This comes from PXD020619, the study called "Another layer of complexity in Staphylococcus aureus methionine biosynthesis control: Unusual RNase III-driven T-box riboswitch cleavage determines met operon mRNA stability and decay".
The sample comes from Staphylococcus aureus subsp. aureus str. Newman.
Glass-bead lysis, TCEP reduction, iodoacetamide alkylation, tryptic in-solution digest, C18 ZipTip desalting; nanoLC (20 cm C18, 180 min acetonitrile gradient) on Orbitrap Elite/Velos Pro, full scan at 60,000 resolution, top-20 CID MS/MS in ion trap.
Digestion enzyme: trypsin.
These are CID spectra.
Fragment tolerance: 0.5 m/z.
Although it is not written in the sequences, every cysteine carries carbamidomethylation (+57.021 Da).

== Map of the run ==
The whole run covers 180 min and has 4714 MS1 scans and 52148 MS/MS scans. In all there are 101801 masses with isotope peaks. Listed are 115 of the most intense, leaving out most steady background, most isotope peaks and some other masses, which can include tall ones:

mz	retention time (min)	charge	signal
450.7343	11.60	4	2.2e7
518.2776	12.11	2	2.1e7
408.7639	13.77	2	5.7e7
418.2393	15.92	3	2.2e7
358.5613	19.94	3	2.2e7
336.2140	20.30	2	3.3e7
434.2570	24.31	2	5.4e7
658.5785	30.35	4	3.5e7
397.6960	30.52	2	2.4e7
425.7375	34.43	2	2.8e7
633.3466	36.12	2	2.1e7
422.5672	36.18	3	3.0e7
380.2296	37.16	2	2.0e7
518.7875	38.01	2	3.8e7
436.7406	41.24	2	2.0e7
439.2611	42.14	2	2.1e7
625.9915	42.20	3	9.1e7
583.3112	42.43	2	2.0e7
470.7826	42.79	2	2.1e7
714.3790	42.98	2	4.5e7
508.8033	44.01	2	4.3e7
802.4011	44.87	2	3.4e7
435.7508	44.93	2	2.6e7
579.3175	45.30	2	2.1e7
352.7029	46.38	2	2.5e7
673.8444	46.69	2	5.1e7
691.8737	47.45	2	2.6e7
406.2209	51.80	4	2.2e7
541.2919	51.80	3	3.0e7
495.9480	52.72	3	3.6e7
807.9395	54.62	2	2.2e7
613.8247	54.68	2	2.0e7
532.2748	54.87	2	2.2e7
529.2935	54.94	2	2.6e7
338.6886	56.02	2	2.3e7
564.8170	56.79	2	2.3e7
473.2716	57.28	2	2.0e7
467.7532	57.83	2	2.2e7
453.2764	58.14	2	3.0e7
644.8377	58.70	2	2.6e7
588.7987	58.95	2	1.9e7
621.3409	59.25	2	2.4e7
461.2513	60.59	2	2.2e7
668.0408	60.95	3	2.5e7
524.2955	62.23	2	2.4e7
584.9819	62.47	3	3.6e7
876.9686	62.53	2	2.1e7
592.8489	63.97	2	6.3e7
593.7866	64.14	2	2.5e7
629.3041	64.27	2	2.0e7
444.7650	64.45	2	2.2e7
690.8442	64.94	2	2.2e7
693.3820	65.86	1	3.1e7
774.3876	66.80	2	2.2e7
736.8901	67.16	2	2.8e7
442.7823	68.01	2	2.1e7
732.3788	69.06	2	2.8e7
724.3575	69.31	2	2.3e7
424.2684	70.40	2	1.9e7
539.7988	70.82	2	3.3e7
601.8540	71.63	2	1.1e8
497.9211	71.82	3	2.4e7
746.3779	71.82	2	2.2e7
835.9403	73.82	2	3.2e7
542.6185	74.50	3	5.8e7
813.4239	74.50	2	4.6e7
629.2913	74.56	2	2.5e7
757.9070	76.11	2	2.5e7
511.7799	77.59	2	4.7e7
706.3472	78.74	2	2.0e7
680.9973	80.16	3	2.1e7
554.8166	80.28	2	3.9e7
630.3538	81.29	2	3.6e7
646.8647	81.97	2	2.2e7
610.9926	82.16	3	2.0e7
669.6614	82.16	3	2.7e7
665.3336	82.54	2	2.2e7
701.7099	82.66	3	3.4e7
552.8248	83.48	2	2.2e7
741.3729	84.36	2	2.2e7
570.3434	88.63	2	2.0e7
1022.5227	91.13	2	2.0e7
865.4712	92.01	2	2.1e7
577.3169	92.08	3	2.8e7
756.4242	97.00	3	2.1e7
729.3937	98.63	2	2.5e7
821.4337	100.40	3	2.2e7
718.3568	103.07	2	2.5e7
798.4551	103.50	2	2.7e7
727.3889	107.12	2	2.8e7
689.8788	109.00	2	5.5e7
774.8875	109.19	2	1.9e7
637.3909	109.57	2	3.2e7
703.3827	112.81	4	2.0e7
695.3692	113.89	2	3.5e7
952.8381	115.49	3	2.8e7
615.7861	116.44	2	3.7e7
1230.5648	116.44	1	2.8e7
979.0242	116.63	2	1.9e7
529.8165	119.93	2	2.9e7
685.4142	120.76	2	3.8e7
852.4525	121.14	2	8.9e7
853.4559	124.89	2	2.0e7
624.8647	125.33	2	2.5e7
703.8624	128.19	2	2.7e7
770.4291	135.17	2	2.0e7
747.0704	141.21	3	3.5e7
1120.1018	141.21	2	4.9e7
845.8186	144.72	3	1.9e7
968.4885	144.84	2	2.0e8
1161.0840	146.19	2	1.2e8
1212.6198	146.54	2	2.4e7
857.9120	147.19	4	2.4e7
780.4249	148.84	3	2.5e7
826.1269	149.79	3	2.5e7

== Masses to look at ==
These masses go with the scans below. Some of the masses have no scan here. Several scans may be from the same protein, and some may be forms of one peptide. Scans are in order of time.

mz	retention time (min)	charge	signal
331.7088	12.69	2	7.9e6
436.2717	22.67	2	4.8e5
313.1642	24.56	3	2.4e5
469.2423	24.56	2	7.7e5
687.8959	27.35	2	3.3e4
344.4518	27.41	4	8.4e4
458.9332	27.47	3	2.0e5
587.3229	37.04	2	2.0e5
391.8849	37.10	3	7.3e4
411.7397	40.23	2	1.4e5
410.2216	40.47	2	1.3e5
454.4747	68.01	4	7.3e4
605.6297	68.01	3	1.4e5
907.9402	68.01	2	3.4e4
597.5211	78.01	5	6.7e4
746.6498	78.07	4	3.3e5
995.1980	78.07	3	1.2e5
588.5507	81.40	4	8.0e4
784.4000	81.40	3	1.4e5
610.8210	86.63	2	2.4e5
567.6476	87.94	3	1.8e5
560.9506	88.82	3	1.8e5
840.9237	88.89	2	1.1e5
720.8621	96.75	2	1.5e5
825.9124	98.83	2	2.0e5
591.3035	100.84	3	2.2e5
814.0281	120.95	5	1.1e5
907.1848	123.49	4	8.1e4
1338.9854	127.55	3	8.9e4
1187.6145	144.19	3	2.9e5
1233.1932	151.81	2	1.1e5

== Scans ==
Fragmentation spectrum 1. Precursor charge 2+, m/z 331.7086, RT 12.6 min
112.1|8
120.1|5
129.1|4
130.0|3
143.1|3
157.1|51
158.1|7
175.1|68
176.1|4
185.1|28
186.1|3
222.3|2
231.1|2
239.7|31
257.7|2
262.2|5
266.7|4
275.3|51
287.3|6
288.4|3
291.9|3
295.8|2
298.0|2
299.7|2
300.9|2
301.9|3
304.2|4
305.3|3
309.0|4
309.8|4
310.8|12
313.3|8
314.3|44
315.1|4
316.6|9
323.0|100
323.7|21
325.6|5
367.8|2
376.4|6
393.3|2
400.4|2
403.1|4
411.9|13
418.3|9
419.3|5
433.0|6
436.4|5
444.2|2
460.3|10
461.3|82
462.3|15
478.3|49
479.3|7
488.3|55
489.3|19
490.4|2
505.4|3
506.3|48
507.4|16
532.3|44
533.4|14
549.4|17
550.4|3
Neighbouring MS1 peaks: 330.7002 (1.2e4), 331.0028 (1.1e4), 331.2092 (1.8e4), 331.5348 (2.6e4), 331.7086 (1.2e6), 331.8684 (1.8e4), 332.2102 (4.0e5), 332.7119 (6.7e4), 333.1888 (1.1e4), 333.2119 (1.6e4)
Candidates: unidentified

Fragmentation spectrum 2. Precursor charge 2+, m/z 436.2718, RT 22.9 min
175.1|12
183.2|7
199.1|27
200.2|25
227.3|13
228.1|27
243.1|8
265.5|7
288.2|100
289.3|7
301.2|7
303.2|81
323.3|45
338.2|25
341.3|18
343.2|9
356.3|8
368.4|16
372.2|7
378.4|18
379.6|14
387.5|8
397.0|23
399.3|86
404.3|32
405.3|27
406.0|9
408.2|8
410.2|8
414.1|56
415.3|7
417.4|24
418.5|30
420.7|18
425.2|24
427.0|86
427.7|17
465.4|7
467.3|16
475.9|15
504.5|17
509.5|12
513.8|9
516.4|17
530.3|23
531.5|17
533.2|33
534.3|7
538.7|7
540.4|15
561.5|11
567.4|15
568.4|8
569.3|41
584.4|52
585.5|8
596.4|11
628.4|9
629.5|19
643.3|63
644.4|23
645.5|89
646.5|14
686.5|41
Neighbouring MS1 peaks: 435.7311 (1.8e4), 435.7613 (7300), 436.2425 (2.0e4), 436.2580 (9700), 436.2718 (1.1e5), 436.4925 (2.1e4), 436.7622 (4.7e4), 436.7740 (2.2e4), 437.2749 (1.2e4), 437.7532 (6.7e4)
Candidates:
- LINLDKR [0.85]
- something unlisted [0.15]
Source protein: Putative 4-diphosphocytidyl-2-C-methyl-D-erythritol kinase (NWMN_0458, A6QEE8)
Ions assigned: {"175.1": "y1", "199.1": "a2", "227.3": "b2", "303.2": "y2", "323.3": "y5 2+ or b3-H2O", "341.3": "b3", "418.5": "y3", "427.0": "precursor-H2O 2+", "569.3": "b5", "645.5": "y5", "646.5": "y5 iso1"}

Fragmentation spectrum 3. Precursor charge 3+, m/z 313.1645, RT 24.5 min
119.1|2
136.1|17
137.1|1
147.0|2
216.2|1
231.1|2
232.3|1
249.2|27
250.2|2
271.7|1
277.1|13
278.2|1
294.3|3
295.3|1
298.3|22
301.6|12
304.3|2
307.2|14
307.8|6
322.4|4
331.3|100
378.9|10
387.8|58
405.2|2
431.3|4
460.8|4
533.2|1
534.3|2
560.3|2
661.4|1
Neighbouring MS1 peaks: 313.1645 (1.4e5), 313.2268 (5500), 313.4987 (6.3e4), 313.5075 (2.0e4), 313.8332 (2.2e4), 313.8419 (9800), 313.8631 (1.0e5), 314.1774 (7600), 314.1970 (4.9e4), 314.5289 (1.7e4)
Candidates:
- YLTEHFK [0.99]
Source protein: FMN-dependent NADPH-azoreductase (azo1, Q50H63)
Ions assigned: {"136.1": "imm. Y", "147.0": "y1", "249.2": "a2", "277.1": "b2", "294.3": "y2", "307.2": "precursor-H2O 3+", "331.3": "y5 2+", "378.9": "y6-H2O 2+", "387.8": "y6 2+", "431.3": "y3", "560.3": "y4", "661.4": "y5"}

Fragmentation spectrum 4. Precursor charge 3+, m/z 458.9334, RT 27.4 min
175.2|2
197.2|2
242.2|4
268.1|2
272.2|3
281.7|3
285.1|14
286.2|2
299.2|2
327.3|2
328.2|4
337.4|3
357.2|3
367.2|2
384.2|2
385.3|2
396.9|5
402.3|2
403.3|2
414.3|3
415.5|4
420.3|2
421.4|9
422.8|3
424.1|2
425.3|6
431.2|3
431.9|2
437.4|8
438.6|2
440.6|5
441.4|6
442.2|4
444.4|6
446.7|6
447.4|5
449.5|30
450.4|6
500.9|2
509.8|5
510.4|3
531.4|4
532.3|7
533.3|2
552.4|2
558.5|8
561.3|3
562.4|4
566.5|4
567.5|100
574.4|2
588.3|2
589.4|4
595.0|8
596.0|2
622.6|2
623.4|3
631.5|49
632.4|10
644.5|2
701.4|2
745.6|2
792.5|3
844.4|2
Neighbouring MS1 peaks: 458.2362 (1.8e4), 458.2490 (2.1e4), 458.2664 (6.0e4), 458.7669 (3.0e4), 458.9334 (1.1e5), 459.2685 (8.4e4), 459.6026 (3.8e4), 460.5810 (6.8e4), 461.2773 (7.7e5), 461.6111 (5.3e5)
Candidates:
- IKDILTEHHIR [0.99]
Source protein: Peptidase M20/M25/M40 family protein (NWMN_2230, A0A0H3KA43)
Ions assigned: {"175.2": "y1", "242.2": "b2", "357.2": "b3", "421.4": "y10 3+", "425.3": "y3", "509.8": "y8 2+", "558.5": "y9-H2O 2+", "562.4": "y4", "567.5": "y9 2+", "631.5": "y10 2+", "792.5": "y6"}

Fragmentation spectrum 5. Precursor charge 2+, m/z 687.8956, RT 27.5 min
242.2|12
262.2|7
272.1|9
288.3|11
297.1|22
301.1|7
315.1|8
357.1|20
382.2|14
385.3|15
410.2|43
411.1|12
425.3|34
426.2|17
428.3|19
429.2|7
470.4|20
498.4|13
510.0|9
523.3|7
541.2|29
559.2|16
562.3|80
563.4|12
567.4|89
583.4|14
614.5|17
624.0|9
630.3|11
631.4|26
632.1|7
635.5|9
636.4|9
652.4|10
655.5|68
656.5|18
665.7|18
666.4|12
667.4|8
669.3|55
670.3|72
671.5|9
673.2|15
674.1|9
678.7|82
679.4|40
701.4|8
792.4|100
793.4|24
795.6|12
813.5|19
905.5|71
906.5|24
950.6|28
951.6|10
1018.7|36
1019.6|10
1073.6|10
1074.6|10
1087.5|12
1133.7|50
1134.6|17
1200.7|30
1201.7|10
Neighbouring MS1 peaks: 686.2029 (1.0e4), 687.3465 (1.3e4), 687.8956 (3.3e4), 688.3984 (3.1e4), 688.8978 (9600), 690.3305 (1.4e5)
Same neutral mass as scan 4, at another charge and at about the same time. The peaks in common include that scan's b2, b3, y3, y4, y6, y8 2+, y9 2+ and y10 2+.
Candidates:
- IKDILTEHHIR [0.99]
Source protein: Peptidase M20/M25/M40 family protein (NWMN_2230, A0A0H3KA43)
Ions assigned: {"242.2": "b2", "288.3": "y2", "357.1": "b3", "425.3": "y3", "470.4": "b4", "510.0": "y8 2+", "562.3": "y4", "563.4": "y4 iso1", "567.4": "y9 2+", "583.4": "b5", "631.4": "y10 2+", "666.4": "b6-H2O", "678.7": "precursor-H2O 2+", "792.4": "y6", "793.4": "y6 iso1", "795.6": "b7-H2O", "813.5": "b7", "905.5": "y7", "906.5": "y7 iso1", "950.6": "b8", "951.6": "b8 iso1", "1018.7": "y8", "1019.6": "y8 iso1", "1087.5": "b9", "1133.7": "y9", "1134.6": "y9 iso1", "1200.7": "b10", "1201.7": "b10 iso1"}

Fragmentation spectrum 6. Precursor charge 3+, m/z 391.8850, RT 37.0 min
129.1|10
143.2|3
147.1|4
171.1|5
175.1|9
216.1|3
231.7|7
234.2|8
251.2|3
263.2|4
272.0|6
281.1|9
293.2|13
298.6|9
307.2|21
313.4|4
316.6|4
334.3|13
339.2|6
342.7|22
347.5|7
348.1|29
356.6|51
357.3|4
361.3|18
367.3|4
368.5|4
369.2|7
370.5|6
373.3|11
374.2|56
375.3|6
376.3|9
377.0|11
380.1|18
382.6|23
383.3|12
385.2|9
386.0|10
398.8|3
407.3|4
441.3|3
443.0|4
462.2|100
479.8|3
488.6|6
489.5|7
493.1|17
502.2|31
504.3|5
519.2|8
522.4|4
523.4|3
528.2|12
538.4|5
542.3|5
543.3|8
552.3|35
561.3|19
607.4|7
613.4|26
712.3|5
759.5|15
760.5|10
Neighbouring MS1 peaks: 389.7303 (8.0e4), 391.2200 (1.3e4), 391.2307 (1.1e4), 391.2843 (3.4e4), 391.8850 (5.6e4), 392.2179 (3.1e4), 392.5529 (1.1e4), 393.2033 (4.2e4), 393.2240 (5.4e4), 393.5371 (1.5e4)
Candidates:
- GLKDQAVTWR [0.99]
Source protein: Peptidase M20/M25/M40 family protein (NWMN_2230, A0A0H3KA43)
Ions assigned: {"143.2": "a2", "171.1": "b2", "175.1": "y1", "281.1": "b3-H2O or y4 2+", "307.2": "b6 2+", "356.6": "b7 2+", "361.3": "y2", "373.3": "y9 3+", "386.0": "precursor-H2O 3+", "407.3": "b8 2+", "462.2": "y3", "502.2": "y8 2+", "542.3": "b5", "561.3": "y4", "613.4": "b6"}

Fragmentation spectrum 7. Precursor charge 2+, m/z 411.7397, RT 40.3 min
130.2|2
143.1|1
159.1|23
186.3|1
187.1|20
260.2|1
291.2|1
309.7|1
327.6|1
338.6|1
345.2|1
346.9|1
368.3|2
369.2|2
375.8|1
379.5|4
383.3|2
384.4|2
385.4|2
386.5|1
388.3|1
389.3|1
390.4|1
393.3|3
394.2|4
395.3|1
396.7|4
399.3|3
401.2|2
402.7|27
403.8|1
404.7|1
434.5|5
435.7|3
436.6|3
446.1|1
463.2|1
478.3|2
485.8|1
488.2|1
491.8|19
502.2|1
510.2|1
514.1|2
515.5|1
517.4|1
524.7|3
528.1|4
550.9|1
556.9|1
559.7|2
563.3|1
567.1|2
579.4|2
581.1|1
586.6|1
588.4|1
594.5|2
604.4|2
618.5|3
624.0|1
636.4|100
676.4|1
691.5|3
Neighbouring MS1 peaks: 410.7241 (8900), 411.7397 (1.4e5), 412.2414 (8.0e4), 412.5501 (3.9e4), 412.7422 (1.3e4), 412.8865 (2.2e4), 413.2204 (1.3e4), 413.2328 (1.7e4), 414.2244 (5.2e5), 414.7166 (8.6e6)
Candidates:
- SVGTFAIK [0.99]
Source protein: Peptidase M20/M25/M40 family protein (NWMN_2230, A0A0H3KA43)
Ions assigned: {"159.1": "a2", "187.1": "b2", "402.7": "precursor-H2O 2+", "478.3": "y4", "579.4": "y5", "618.5": "y6-H2O", "636.4": "y6"}

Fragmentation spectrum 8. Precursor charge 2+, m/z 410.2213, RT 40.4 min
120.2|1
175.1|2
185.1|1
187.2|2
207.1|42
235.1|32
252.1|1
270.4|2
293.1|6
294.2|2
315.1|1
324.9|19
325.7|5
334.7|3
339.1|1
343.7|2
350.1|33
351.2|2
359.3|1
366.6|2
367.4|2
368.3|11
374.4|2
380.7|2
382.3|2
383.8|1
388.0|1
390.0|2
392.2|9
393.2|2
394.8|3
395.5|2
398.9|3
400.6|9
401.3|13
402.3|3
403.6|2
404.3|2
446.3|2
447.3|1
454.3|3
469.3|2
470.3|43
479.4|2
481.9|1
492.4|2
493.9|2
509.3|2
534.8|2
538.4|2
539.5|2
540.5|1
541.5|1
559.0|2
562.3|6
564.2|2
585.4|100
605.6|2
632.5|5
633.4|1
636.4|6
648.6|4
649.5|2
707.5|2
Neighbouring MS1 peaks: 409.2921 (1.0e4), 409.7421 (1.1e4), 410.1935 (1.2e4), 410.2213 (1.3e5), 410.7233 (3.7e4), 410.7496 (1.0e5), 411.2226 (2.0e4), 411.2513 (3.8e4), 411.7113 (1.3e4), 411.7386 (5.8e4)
Candidates:
- SFDPVVR [0.98]
Source protein: Peptidase M20/M25/M40 family protein (NWMN_2230, A0A0H3KA43)
Ions assigned: {"207.1": "a2", "235.1": "b2", "293.1": "y5 2+", "350.1": "b3", "351.2": "b3 iso1", "366.6": "y6 2+", "401.3": "precursor-H2O 2+", "470.3": "y4", "585.4": "y5"}

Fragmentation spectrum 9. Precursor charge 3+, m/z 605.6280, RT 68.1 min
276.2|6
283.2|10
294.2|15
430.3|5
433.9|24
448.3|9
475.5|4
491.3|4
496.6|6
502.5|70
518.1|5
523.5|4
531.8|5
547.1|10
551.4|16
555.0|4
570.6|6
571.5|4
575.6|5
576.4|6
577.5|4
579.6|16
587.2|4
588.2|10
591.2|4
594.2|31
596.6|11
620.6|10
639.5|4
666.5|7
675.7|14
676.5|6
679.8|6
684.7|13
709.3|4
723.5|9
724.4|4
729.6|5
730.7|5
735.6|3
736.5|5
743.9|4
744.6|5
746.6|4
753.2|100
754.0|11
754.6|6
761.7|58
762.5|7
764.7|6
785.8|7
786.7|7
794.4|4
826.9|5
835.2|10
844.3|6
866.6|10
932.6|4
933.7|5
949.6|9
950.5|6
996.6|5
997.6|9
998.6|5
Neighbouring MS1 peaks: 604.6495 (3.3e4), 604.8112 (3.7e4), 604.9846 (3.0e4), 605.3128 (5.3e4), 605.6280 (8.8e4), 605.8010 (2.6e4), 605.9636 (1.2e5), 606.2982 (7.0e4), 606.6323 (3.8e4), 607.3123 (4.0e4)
Candidates:
- YFHQFPELSDKEFK [0.99]
Source protein: Peptidase M20/M25/M40 family protein (NWMN_2230, A0A0H3KA43)
Ions assigned: {"283.2": "a2", "294.2": "y2", "430.3": "b3-H2O", "433.9": "y7 2+", "448.3": "b3", "475.5": "b7 2+", "502.5": "y12 3+", "547.1": "y9 2+", "551.4": "y4", "576.4": "b4", "620.6": "y10 2+", "666.5": "y5", "684.7": "y11 2+", "723.5": "b5", "724.4": "b5 iso1", "736.5": "y6-NH3", "753.2": "y12 2+", "761.7": "b12 2+", "835.2": "b13 2+", "866.6": "y7", "949.6": "b7", "950.5": "b7 iso1"}

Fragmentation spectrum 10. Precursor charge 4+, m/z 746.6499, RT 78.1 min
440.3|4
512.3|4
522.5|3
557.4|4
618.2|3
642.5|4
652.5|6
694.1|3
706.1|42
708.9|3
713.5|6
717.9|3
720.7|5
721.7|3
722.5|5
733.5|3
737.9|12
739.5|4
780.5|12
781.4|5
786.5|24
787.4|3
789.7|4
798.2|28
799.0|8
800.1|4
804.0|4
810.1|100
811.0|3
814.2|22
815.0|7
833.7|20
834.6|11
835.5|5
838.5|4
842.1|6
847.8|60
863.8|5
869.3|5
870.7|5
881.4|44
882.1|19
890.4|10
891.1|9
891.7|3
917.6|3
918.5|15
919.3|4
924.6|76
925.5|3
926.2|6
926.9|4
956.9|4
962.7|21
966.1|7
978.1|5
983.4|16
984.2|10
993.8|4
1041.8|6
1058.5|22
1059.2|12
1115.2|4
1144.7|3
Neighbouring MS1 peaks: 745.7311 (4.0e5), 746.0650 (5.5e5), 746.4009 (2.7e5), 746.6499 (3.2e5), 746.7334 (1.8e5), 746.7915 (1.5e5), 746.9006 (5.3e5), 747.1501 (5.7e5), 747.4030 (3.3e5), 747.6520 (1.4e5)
Candidates:
- VNETLAQIPEEEHKDTVLVVSAHSLPK [0.95]
Source protein: Coproporphyrin III ferrochelatase (cpfC, P64124)
Ions assigned: {"557.4": "b5", "652.5": "y6", "706.1": "y19 3+", "786.5": "y21 3+", "810.1": "b14 2+", "838.5": "y8", "847.8": "y23 3+ or b23 3+", "869.3": "b8", "881.4": "y24 3+", "924.6": "y25 3+", "1058.5": "y19 2+"}

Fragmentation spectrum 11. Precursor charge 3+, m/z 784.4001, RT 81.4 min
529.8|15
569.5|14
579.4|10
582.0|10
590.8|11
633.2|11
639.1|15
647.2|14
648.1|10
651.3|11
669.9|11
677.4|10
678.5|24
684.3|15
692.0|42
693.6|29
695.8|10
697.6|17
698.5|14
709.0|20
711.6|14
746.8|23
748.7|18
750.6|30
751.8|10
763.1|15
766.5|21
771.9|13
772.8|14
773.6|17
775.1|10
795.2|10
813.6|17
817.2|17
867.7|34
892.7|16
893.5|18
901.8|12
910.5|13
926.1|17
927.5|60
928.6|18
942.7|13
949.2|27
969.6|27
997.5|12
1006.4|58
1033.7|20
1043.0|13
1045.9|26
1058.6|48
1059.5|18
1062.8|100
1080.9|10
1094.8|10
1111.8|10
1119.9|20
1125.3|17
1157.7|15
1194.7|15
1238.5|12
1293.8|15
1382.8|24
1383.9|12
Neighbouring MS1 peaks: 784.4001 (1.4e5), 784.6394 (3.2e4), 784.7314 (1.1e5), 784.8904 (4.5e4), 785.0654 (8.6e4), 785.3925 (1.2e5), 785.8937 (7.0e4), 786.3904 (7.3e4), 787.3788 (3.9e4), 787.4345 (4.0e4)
Candidates:
- INLNYTHLPGAVMNDEALTHK [0.99]
Source protein: Peptidase M20/M25/M40 family protein (NWMN_2230, A0A0H3KA43)
Ions assigned: {"529.8": "y9 2+", "569.5": "y5", "579.4": "y10 2+", "692.0": "y13 2+", "748.7": "y14 2+", "813.6": "y7", "817.2": "y15 2+", "867.7": "y16 2+", "910.5": "y8-NH3", "927.5": "y8", "928.6": "y8 iso1", "949.2": "y17 2+", "969.6": "b8", "1006.4": "y18 2+", "1058.6": "y9", "1059.5": "y9 iso1", "1062.8": "y19 2+", "1119.9": "y20 2+", "1157.7": "y10", "1194.7": "b11", "1293.8": "b12"}

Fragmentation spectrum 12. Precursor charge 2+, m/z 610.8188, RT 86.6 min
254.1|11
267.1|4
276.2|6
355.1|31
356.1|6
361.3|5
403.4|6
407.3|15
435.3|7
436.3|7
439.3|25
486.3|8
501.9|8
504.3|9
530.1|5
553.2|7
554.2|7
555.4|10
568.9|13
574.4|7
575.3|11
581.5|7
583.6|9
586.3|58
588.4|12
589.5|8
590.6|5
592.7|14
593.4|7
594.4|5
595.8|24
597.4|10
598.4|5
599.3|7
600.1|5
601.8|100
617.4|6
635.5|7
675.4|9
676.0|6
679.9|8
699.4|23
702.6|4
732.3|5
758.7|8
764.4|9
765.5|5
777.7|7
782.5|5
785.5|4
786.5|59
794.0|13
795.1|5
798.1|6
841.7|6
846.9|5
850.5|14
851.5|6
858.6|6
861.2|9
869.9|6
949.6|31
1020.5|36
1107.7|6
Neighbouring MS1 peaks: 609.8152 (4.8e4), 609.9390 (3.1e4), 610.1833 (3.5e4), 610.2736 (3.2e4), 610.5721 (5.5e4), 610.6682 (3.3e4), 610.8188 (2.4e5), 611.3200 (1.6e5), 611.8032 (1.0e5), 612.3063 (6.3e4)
Candidates:
- LSAYSIFYTR [0.99]
Source protein: Uncharacterized protein (NWMN_0267, A0A0H3K6P7)
Ions assigned: {"254.1": "b3-H2O", "276.2": "y2", "407.3": "a4", "435.3": "b4", "439.3": "y3", "501.9": "y8-H2O 2+", "504.3": "b5-H2O", "586.3": "y4", "601.8": "precursor-H2O 2+", "617.4": "b6-H2O", "635.5": "b6", "699.4": "y5", "764.4": "b7-H2O", "765.5": "b7-H2O iso1", "782.5": "b7", "786.5": "y6", "949.6": "y7", "1020.5": "y8", "1107.7": "y9"}

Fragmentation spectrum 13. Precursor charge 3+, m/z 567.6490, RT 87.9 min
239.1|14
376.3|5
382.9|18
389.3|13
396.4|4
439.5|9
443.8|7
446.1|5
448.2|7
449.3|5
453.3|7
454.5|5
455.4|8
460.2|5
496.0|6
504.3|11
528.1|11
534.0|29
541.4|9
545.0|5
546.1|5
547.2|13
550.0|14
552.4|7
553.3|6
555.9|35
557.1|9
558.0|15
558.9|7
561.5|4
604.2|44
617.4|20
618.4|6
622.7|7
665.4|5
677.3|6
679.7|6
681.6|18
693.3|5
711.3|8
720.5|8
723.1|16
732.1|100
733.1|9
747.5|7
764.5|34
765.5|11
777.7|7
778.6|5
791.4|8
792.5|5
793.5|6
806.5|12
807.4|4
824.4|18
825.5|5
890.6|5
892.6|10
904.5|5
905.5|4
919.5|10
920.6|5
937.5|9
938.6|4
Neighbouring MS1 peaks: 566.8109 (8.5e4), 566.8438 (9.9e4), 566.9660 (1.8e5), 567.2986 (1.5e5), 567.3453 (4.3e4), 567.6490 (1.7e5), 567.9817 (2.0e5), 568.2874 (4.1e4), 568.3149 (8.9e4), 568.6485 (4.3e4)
Candidates:
- THTLEELIFLDKNK [0.90]
Source protein: Uncharacterized protein (NWMN_0267, A0A0H3K6P7)
Ions assigned: {"239.1": "b2", "382.9": "y6 2+", "389.3": "y3", "439.5": "y7 2+", "453.3": "b4", "496.0": "y8 2+", "504.3": "y4", "534.0": "b9-H2O 2+ or y13 3+", "617.4": "y5", "618.4": "y5 iso1", "681.6": "y11 2+", "711.3": "b6", "723.1": "y12-H2O 2+", "732.1": "y12 2+", "747.5": "y6-NH3", "764.5": "y6", "765.5": "y6 iso1", "824.4": "b7", "825.5": "b7 iso1", "919.5": "b8-H2O", "920.6": "b8-H2O iso1", "937.5": "b8", "938.6": "b8 iso1"}

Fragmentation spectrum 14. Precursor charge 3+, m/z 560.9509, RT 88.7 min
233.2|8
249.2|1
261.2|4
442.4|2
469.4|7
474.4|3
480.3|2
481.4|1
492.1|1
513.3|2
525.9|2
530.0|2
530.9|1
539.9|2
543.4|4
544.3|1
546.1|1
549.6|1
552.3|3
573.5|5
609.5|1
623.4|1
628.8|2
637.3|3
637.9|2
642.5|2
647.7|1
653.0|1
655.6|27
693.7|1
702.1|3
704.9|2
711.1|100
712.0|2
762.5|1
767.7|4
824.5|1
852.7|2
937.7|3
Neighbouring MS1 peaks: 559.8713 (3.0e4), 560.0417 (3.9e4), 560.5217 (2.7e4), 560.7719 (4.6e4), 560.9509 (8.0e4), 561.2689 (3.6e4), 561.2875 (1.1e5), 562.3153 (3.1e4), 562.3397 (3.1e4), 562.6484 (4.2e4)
Candidates:
- FIFQSAEELGHGAFK [0.90]
Source protein: Peptidase M20/M25/M40 family protein (NWMN_2230, A0A0H3KA43)
Ions assigned: {"233.2": "a2", "261.2": "b2", "474.4": "y13 3+", "573.5": "y11 2+", "637.3": "y12 2+", "702.1": "y13-H2O 2+", "711.1": "y13 2+"}

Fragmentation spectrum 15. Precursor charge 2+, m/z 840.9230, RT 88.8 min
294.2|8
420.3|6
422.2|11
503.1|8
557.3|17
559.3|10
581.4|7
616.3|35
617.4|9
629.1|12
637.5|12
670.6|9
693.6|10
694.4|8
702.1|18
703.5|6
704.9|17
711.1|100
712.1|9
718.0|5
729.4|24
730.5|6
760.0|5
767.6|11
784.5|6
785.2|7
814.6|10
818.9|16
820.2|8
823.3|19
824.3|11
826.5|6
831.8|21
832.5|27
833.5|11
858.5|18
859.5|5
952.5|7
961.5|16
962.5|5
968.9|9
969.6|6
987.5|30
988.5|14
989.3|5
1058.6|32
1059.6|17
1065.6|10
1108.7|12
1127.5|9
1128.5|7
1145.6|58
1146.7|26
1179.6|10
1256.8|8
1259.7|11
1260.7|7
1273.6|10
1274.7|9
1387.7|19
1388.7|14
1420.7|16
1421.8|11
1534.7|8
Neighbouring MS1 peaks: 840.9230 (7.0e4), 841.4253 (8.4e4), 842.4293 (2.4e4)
Candidates:
- FIFQSAEELGHGAFK [0.99]
Source protein: Peptidase M20/M25/M40 family protein (NWMN_2230, A0A0H3KA43)
Ions assigned: {"294.2": "y2", "422.2": "y4", "559.3": "y5", "616.3": "y6", "617.4": "y6 iso1", "637.5": "y12 2+", "711.1": "y13 2+", "729.4": "y7", "730.5": "y7 iso1", "767.6": "y14 2+", "823.3": "b7", "824.3": "b7 iso1", "831.8": "precursor-H2O 2+", "858.5": "y8", "859.5": "y8 iso1", "952.5": "b8", "987.5": "y9", "988.5": "y9 iso1", "1058.6": "y10", "1059.6": "y10 iso1", "1065.6": "b9", "1127.5": "y11-H2O", "1145.6": "y11", "1146.7": "y11 iso1", "1259.7": "b11", "1260.7": "b11 iso1", "1273.6": "y12", "1274.7": "y12 iso1", "1387.7": "b13", "1388.7": "b13 iso1", "1420.7": "y13", "1421.8": "y13 iso1", "1534.7": "b14"}

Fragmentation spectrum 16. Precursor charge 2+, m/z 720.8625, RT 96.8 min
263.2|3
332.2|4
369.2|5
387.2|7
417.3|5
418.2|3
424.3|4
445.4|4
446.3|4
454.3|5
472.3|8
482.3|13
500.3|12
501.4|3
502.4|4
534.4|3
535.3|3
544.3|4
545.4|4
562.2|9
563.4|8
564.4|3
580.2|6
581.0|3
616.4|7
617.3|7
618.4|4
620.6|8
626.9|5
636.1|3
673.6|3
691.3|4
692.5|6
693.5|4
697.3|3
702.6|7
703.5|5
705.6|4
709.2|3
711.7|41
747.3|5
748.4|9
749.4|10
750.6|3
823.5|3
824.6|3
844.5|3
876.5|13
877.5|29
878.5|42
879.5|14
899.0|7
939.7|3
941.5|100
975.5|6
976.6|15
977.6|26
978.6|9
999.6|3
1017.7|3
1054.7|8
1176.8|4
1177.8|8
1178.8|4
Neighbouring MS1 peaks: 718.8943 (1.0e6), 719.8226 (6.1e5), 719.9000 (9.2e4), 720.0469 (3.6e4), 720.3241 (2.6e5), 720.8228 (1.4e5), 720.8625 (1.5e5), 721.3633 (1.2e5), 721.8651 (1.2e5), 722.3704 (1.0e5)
Candidates:
- IGTDIPFCIYNK [0.99]
Source protein: Putative 4-diphosphocytidyl-2-C-methyl-D-erythritol kinase (NWMN_0458, A6QEE8)
Ions assigned: {"369.2": "b4-H2O", "387.2": "b4", "424.3": "y3", "472.3": "a5", "482.3": "b5-H2O", "500.3": "b5", "501.4": "b5 iso1", "697.3": "y5", "711.7": "precursor-H2O 2+", "844.5": "y6", "876.5": "a8", "941.5": "y7", "999.6": "b9-H2O", "1017.7": "b9", "1054.7": "y8"}

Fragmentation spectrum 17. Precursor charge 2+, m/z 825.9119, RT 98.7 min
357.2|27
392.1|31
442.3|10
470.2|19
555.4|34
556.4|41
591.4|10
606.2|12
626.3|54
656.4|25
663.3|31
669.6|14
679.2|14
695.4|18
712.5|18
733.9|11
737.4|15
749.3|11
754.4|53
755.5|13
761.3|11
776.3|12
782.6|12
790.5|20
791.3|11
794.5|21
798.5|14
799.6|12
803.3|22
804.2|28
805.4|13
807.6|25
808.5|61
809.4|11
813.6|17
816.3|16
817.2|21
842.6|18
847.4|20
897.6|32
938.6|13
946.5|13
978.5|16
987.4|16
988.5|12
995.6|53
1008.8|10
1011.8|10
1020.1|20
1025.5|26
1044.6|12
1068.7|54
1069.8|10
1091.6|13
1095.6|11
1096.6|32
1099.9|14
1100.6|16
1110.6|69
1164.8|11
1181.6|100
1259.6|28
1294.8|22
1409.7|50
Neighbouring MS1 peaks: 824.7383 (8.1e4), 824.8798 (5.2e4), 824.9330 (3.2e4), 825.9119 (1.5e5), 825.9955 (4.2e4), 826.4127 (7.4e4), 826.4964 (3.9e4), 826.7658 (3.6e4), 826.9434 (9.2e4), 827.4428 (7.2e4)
Candidates:
- LQDIADGLAQAYNMK [0.99]
Source protein: Peptidase M20/M25/M40 family protein (NWMN_2230, A0A0H3KA43)
Ions assigned: {"357.2": "b3", "392.1": "y3", "442.3": "a4", "470.2": "b4", "555.4": "y4", "591.4": "y11 2+", "626.3": "y5", "656.4": "b6", "695.4": "b7-H2O", "754.4": "y6", "755.5": "y6 iso1", "798.5": "a8", "808.5": "b8-H2O", "809.4": "b8-H2O iso1", "817.2": "precursor-H2O 2+", "897.6": "b9", "938.6": "y8", "978.5": "y9-NH3", "995.6": "y9", "1025.5": "b10", "1096.6": "b11", "1110.6": "y10", "1181.6": "y11", "1259.6": "b12", "1294.8": "y12", "1409.7": "y13"}

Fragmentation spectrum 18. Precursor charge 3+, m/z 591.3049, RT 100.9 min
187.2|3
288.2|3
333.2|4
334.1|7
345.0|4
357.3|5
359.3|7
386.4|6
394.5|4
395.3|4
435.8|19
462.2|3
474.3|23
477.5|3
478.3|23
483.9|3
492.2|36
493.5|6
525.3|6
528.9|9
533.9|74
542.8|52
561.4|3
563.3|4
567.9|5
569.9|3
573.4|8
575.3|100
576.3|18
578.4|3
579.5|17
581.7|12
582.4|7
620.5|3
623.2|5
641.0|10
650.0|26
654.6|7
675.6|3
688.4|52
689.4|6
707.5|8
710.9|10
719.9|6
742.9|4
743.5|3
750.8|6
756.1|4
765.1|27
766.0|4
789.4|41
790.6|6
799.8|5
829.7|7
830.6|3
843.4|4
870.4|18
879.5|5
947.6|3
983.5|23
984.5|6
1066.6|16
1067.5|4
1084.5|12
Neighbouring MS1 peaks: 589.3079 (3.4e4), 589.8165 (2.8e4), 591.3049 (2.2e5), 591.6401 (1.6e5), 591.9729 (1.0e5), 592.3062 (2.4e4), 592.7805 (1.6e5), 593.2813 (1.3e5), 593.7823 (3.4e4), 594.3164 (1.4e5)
Candidates:
- LEDFTDYEAITTIIK [0.98]
Source protein: Potential ATP-binding protein (P18179)
Ions assigned: {"435.8": "y8-H2O 2+", "474.3": "y4", "533.9": "b9-H2O 2+", "542.8": "b9 2+", "575.3": "y5", "576.3": "y5 iso1", "641.0": "b11-H2O 2+", "650.0": "b11 2+", "688.4": "y6", "689.4": "y6 iso1", "765.1": "y13 2+", "1084.5": "b9"}

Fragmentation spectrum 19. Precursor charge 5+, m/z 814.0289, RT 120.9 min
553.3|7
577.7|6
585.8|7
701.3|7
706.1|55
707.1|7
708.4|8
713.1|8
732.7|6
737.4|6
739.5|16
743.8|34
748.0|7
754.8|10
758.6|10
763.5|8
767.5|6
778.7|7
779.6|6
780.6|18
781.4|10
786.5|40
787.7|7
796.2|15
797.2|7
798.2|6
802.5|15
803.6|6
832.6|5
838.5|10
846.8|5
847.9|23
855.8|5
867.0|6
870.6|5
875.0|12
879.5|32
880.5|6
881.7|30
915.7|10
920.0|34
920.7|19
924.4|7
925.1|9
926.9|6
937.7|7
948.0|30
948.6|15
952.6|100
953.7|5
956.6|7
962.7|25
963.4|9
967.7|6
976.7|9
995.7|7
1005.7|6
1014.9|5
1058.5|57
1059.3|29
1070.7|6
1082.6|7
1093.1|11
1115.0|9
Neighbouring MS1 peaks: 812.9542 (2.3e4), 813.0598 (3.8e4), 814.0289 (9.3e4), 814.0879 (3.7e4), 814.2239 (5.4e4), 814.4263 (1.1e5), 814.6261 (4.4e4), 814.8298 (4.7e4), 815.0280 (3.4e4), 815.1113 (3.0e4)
Candidates:
- FIEYWTNKVNETLAQIPEEEHKDTVLVVSAHSLPK with an M+1 precursor [0.65]
- FIEYWTNKVN(deam)ETLAQIPEEEHKDTVLVVSAHSLPK [0.10]
- FIEYWTN(deam)KVNETLAQIPEEEHKDTVLVVSAHSLPK [0.05]
- something unlisted [0.20]
Deamidation and a 13C precursor both add about 1 Da.
Source protein: Coproporphyrin III ferrochelatase (cpfC, P64124)
Ions assigned (top candidate): {"553.3": "b4", "706.1": "y19 3+", "713.1": "b11 2+", "739.5": "y7 or b5", "743.8": "y20 3+", "763.5": "b12 2+", "786.5": "y21 3+", "838.5": "y8", "847.9": "y23 3+", "937.7": "y9", "1058.5": "y19 2+", "1082.6": "b8", "1115.0": "y20 2+"}

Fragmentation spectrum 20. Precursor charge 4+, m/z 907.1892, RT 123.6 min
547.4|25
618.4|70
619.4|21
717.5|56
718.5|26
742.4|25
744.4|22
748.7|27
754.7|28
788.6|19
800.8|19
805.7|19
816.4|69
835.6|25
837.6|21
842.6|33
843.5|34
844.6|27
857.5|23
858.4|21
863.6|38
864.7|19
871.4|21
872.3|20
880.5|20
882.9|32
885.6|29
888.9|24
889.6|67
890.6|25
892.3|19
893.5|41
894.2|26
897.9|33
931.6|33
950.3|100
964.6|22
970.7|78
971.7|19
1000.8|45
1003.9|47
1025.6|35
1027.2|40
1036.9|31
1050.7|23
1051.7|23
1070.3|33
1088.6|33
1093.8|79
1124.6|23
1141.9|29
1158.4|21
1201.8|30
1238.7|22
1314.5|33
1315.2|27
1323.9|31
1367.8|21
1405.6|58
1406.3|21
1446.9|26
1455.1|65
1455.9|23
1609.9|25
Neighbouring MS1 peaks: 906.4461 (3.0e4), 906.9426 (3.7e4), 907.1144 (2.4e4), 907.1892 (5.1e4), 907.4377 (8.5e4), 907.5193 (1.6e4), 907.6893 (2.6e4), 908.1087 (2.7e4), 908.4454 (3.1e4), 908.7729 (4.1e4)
Candidates: not identified

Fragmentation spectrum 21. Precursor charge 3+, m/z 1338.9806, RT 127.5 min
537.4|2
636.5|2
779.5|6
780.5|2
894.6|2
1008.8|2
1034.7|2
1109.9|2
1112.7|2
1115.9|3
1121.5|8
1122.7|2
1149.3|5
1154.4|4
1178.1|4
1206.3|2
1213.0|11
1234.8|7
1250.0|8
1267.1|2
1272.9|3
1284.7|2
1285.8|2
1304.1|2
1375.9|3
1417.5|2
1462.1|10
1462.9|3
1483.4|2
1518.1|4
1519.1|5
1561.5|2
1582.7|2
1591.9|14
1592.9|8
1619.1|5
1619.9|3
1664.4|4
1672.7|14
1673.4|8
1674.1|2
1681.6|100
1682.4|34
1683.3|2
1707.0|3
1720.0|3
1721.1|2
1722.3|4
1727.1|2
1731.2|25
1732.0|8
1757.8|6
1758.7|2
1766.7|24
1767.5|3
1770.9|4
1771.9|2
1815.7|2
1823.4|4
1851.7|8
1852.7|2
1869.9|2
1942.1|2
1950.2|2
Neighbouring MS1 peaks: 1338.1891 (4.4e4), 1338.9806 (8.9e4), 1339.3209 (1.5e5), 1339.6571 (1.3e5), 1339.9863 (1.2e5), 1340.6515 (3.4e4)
Candidates:
- SLLGIAVPTQIATHDSDFAKNEDGSYYLNDSEFQLR [0.99]
Source protein: FMN-dependent NADPH-azoreductase (azo1, Q50H63)
Ions assigned: {"537.4": "b6-H2O", "779.5": "y6", "780.5": "y6 iso1", "894.6": "y7", "1008.8": "y8", "1154.4": "y30 3+", "1178.1": "y31 3+", "1213.0": "b23 2+", "1234.8": "y33 3+", "1250.0": "y21 2+", "1375.9": "y23 2+", "1462.1": "y25 2+", "1518.1": "b15", "1591.9": "y13", "1592.9": "y13 iso1", "1619.1": "b30 2+", "1672.7": "y29-H2O 2+", "1681.6": "y29 2+", "1707.0": "y14", "1720.0": "b17", "1721.1": "b17 iso1", "1727.1": "b32 2+", "1731.2": "y30 2+", "1766.7": "y31 2+", "1851.7": "y33 2+"}

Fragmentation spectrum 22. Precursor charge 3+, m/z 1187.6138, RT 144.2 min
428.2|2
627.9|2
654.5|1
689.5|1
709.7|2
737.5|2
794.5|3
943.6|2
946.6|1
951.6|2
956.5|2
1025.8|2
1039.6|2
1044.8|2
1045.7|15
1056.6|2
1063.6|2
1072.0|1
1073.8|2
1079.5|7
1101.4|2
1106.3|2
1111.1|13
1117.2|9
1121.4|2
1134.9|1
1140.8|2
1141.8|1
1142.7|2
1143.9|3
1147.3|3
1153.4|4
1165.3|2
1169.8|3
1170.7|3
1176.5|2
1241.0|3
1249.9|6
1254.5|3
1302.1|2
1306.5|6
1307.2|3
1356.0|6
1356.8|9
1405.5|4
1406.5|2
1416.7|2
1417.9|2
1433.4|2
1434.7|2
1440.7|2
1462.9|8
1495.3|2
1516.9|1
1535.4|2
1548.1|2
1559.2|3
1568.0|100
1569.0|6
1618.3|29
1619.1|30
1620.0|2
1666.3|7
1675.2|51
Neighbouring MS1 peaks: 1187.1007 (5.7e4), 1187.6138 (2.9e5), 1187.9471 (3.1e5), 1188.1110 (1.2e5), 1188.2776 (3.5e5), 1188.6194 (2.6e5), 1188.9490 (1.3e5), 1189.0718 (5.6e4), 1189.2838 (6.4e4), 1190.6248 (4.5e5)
Candidates:
- NVLTPINVVLESDEYSSLGIYNPSYLHAPIDK [0.90]
Source protein: Uncharacterized protein (NWMN_0267, A0A0H3K6P7)
Ions assigned: {"794.5": "y14 2+", "1045.7": "b10-H2O", "1249.9": "y22 2+", "1254.5": "y11", "1306.5": "y23 2+", "1356.0": "y24 2+", "1405.5": "y25 2+"}

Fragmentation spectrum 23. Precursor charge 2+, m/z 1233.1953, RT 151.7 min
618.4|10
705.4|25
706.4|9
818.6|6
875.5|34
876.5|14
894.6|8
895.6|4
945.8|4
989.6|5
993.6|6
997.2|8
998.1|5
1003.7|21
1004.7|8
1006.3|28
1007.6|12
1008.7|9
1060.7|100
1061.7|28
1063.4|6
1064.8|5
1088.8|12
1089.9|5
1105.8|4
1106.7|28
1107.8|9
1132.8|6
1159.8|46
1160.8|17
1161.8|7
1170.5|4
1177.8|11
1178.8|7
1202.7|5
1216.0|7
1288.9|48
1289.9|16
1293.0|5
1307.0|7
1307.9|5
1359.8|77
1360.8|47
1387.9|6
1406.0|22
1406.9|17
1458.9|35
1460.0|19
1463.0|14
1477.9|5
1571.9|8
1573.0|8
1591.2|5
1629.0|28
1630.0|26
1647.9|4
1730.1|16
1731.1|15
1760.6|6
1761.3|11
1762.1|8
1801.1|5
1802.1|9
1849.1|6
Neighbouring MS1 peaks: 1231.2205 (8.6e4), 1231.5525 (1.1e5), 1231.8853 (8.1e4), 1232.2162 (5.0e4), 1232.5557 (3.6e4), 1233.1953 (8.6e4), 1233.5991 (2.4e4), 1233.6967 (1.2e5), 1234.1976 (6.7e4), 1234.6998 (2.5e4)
Candidates:
- ILDLPLATGLVAEVGQGLSCIAVR [0.99]
Source protein: Peptidase M20/M25/M40 family protein (NWMN_2230, A0A0H3KA43)
Ions assigned: {"618.4": "y5", "705.4": "y6", "706.4": "y6 iso1", "818.6": "y7", "875.5": "y8", "876.5": "y8 iso1", "894.6": "b9", "895.6": "b9 iso1", "989.6": "b10-H2O", "997.2": "y20-H2O 2+", "1003.7": "y9", "1004.7": "y9 iso1", "1006.3": "y20 2+", "1060.7": "y10", "1061.7": "y10 iso1", "1088.8": "b11-H2O", "1089.9": "b11-H2O iso1", "1106.7": "b11", "1107.8": "b11 iso1", "1159.8": "y11", "1160.8": "y11 iso1", "1177.8": "b12", "1178.8": "b12 iso1", "1288.9": "y12", "1289.9": "y12 iso1", "1307.0": "b13", "1307.9": "b13 iso1", "1359.8": "y13", "1360.8": "y13 iso1", "1387.9": "b14-H2O", "1406.0": "b14", "1406.9": "b14 iso1", "1458.9": "y14", "1460.0": "y14 iso1", "1463.0": "b15", "1571.9": "y15", "1591.2": "b16", "1629.0": "y16", "1647.9": "b17", "1730.1": "y17", "1731.1": "y17 iso1", "1801.1": "y18"}

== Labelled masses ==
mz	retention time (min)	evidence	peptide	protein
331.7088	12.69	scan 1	unlabelled	-
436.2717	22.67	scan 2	LINLDKR	NWMN_0458
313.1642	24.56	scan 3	YLTEHFK	azo1
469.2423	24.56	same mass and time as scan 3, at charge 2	YLTEHFK	azo1
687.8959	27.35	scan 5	IKDILTEHHIR	Peptidase M20/M25/M40 family protein (A0A0H3KA43)
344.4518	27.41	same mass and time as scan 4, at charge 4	IKDILTEHHIR	Peptidase M20/M25/M40 family protein (A0A0H3KA43)
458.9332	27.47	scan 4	IKDILTEHHIR	Peptidase M20/M25/M40 family protein (A0A0H3KA43)
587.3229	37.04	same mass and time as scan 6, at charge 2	GLKDQAVTWR	Peptidase M20/M25/M40 family protein (A0A0H3KA43)
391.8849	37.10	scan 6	GLKDQAVTWR	Peptidase M20/M25/M40 family protein (A0A0H3KA43)
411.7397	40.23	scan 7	SVGTFAIK	Peptidase M20/M25/M40 family protein (A0A0H3KA43)
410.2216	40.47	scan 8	SFDPVVR	Peptidase M20/M25/M40 family protein (A0A0H3KA43)
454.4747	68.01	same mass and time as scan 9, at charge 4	YFHQFPELSDKEFK	Peptidase M20/M25/M40 family protein (A0A0H3KA43)
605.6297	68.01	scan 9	YFHQFPELSDKEFK	Peptidase M20/M25/M40 family protein (A0A0H3KA43)
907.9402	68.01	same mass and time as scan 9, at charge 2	YFHQFPELSDKEFK	Peptidase M20/M25/M40 family protein (A0A0H3KA43)
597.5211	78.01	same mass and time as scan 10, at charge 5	VNETLAQIPEEEHKDTVLVVSAHSLPK	cpfC
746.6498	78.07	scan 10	VNETLAQIPEEEHKDTVLVVSAHSLPK	cpfC
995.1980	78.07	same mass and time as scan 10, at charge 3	VNETLAQIPEEEHKDTVLVVSAHSLPK	cpfC
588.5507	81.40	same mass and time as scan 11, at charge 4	INLNYTHLPGAVMNDEALTHK	Peptidase M20/M25/M40 family protein (A0A0H3KA43)
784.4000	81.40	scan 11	INLNYTHLPGAVMNDEALTHK	Peptidase M20/M25/M40 family protein (A0A0H3KA43)
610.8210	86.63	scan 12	LSAYSIFYTR	Uncharacterized protein (A0A0H3K6P7)
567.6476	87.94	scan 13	THTLEELIFLDKNK	Uncharacterized protein (A0A0H3K6P7)
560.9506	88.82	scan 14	FIFQSAEELGHGAFK	Peptidase M20/M25/M40 family protein (A0A0H3KA43)
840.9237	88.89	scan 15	FIFQSAEELGHGAFK	Peptidase M20/M25/M40 family protein (A0A0H3KA43)
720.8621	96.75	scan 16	IGTDIPFCIYNK	NWMN_0458
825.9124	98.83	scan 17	LQDIADGLAQAYNMK	Peptidase M20/M25/M40 family protein (A0A0H3KA43)
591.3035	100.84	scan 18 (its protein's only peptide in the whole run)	LEDFTDYEAITTIIK	Potential ATP-binding protein (P18179) (rests on one peptide)
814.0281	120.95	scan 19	FIEYWTNKVNETLAQIPEEEHKDTVLVVSAHSLPK with an M+1 precursor (uncertain)	cpfC
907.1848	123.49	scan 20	unlabelled	-
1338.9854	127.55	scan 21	SLLGIAVPTQIATHDSDFAKNEDGSYYLNDSEFQLR	azo1
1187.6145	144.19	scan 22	NVLTPINVVLESDEYSSLGIYNPSYLHAPIDK	Uncharacterized protein (A0A0H3K6P7)
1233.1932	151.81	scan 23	ILDLPLATGLVAEVGQGLSCIAVR	Peptidase M20/M25/M40 family protein (A0A0H3KA43)

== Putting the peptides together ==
- Scans 2 and 16: 2 peptides of Putative 4-diphosphocytidyl-2-C-methyl-D-erythritol kinase (NWMN_0458, A6QEE8). These scans cover residues 132-143 and 182-188 of its 282 residues.
- Scans 3 and 21: 2 peptides of FMN-dependent NADPH-azoreductase (azo1, Q50H63). These scans cover residues 22-28 and 132-167 of its 188 residues.
- Scans 4, 5, 6, 7, 8, 9, 11, 14, 15, 17 and 23: 9 peptides of Peptidase M20/M25/M40 family protein (NWMN_2230, A0A0H3KA43). These scans cover residues 2-11, 13-26, 31-65, 121-135, 158-165, 249-255 and 262-297 of its 373 residues.
- Scans 10 and 19: 2 peptides of Coproporphyrin III ferrochelatase (cpfC, P64124). These scans cover residues 151-185 of its 307 residues.
- Scans 12, 13 and 22: 3 peptides of Uncharacterized protein (NWMN_0267, A0A0H3K6P7). These scans cover residues 20-29 and 63-108 of its 160 residues.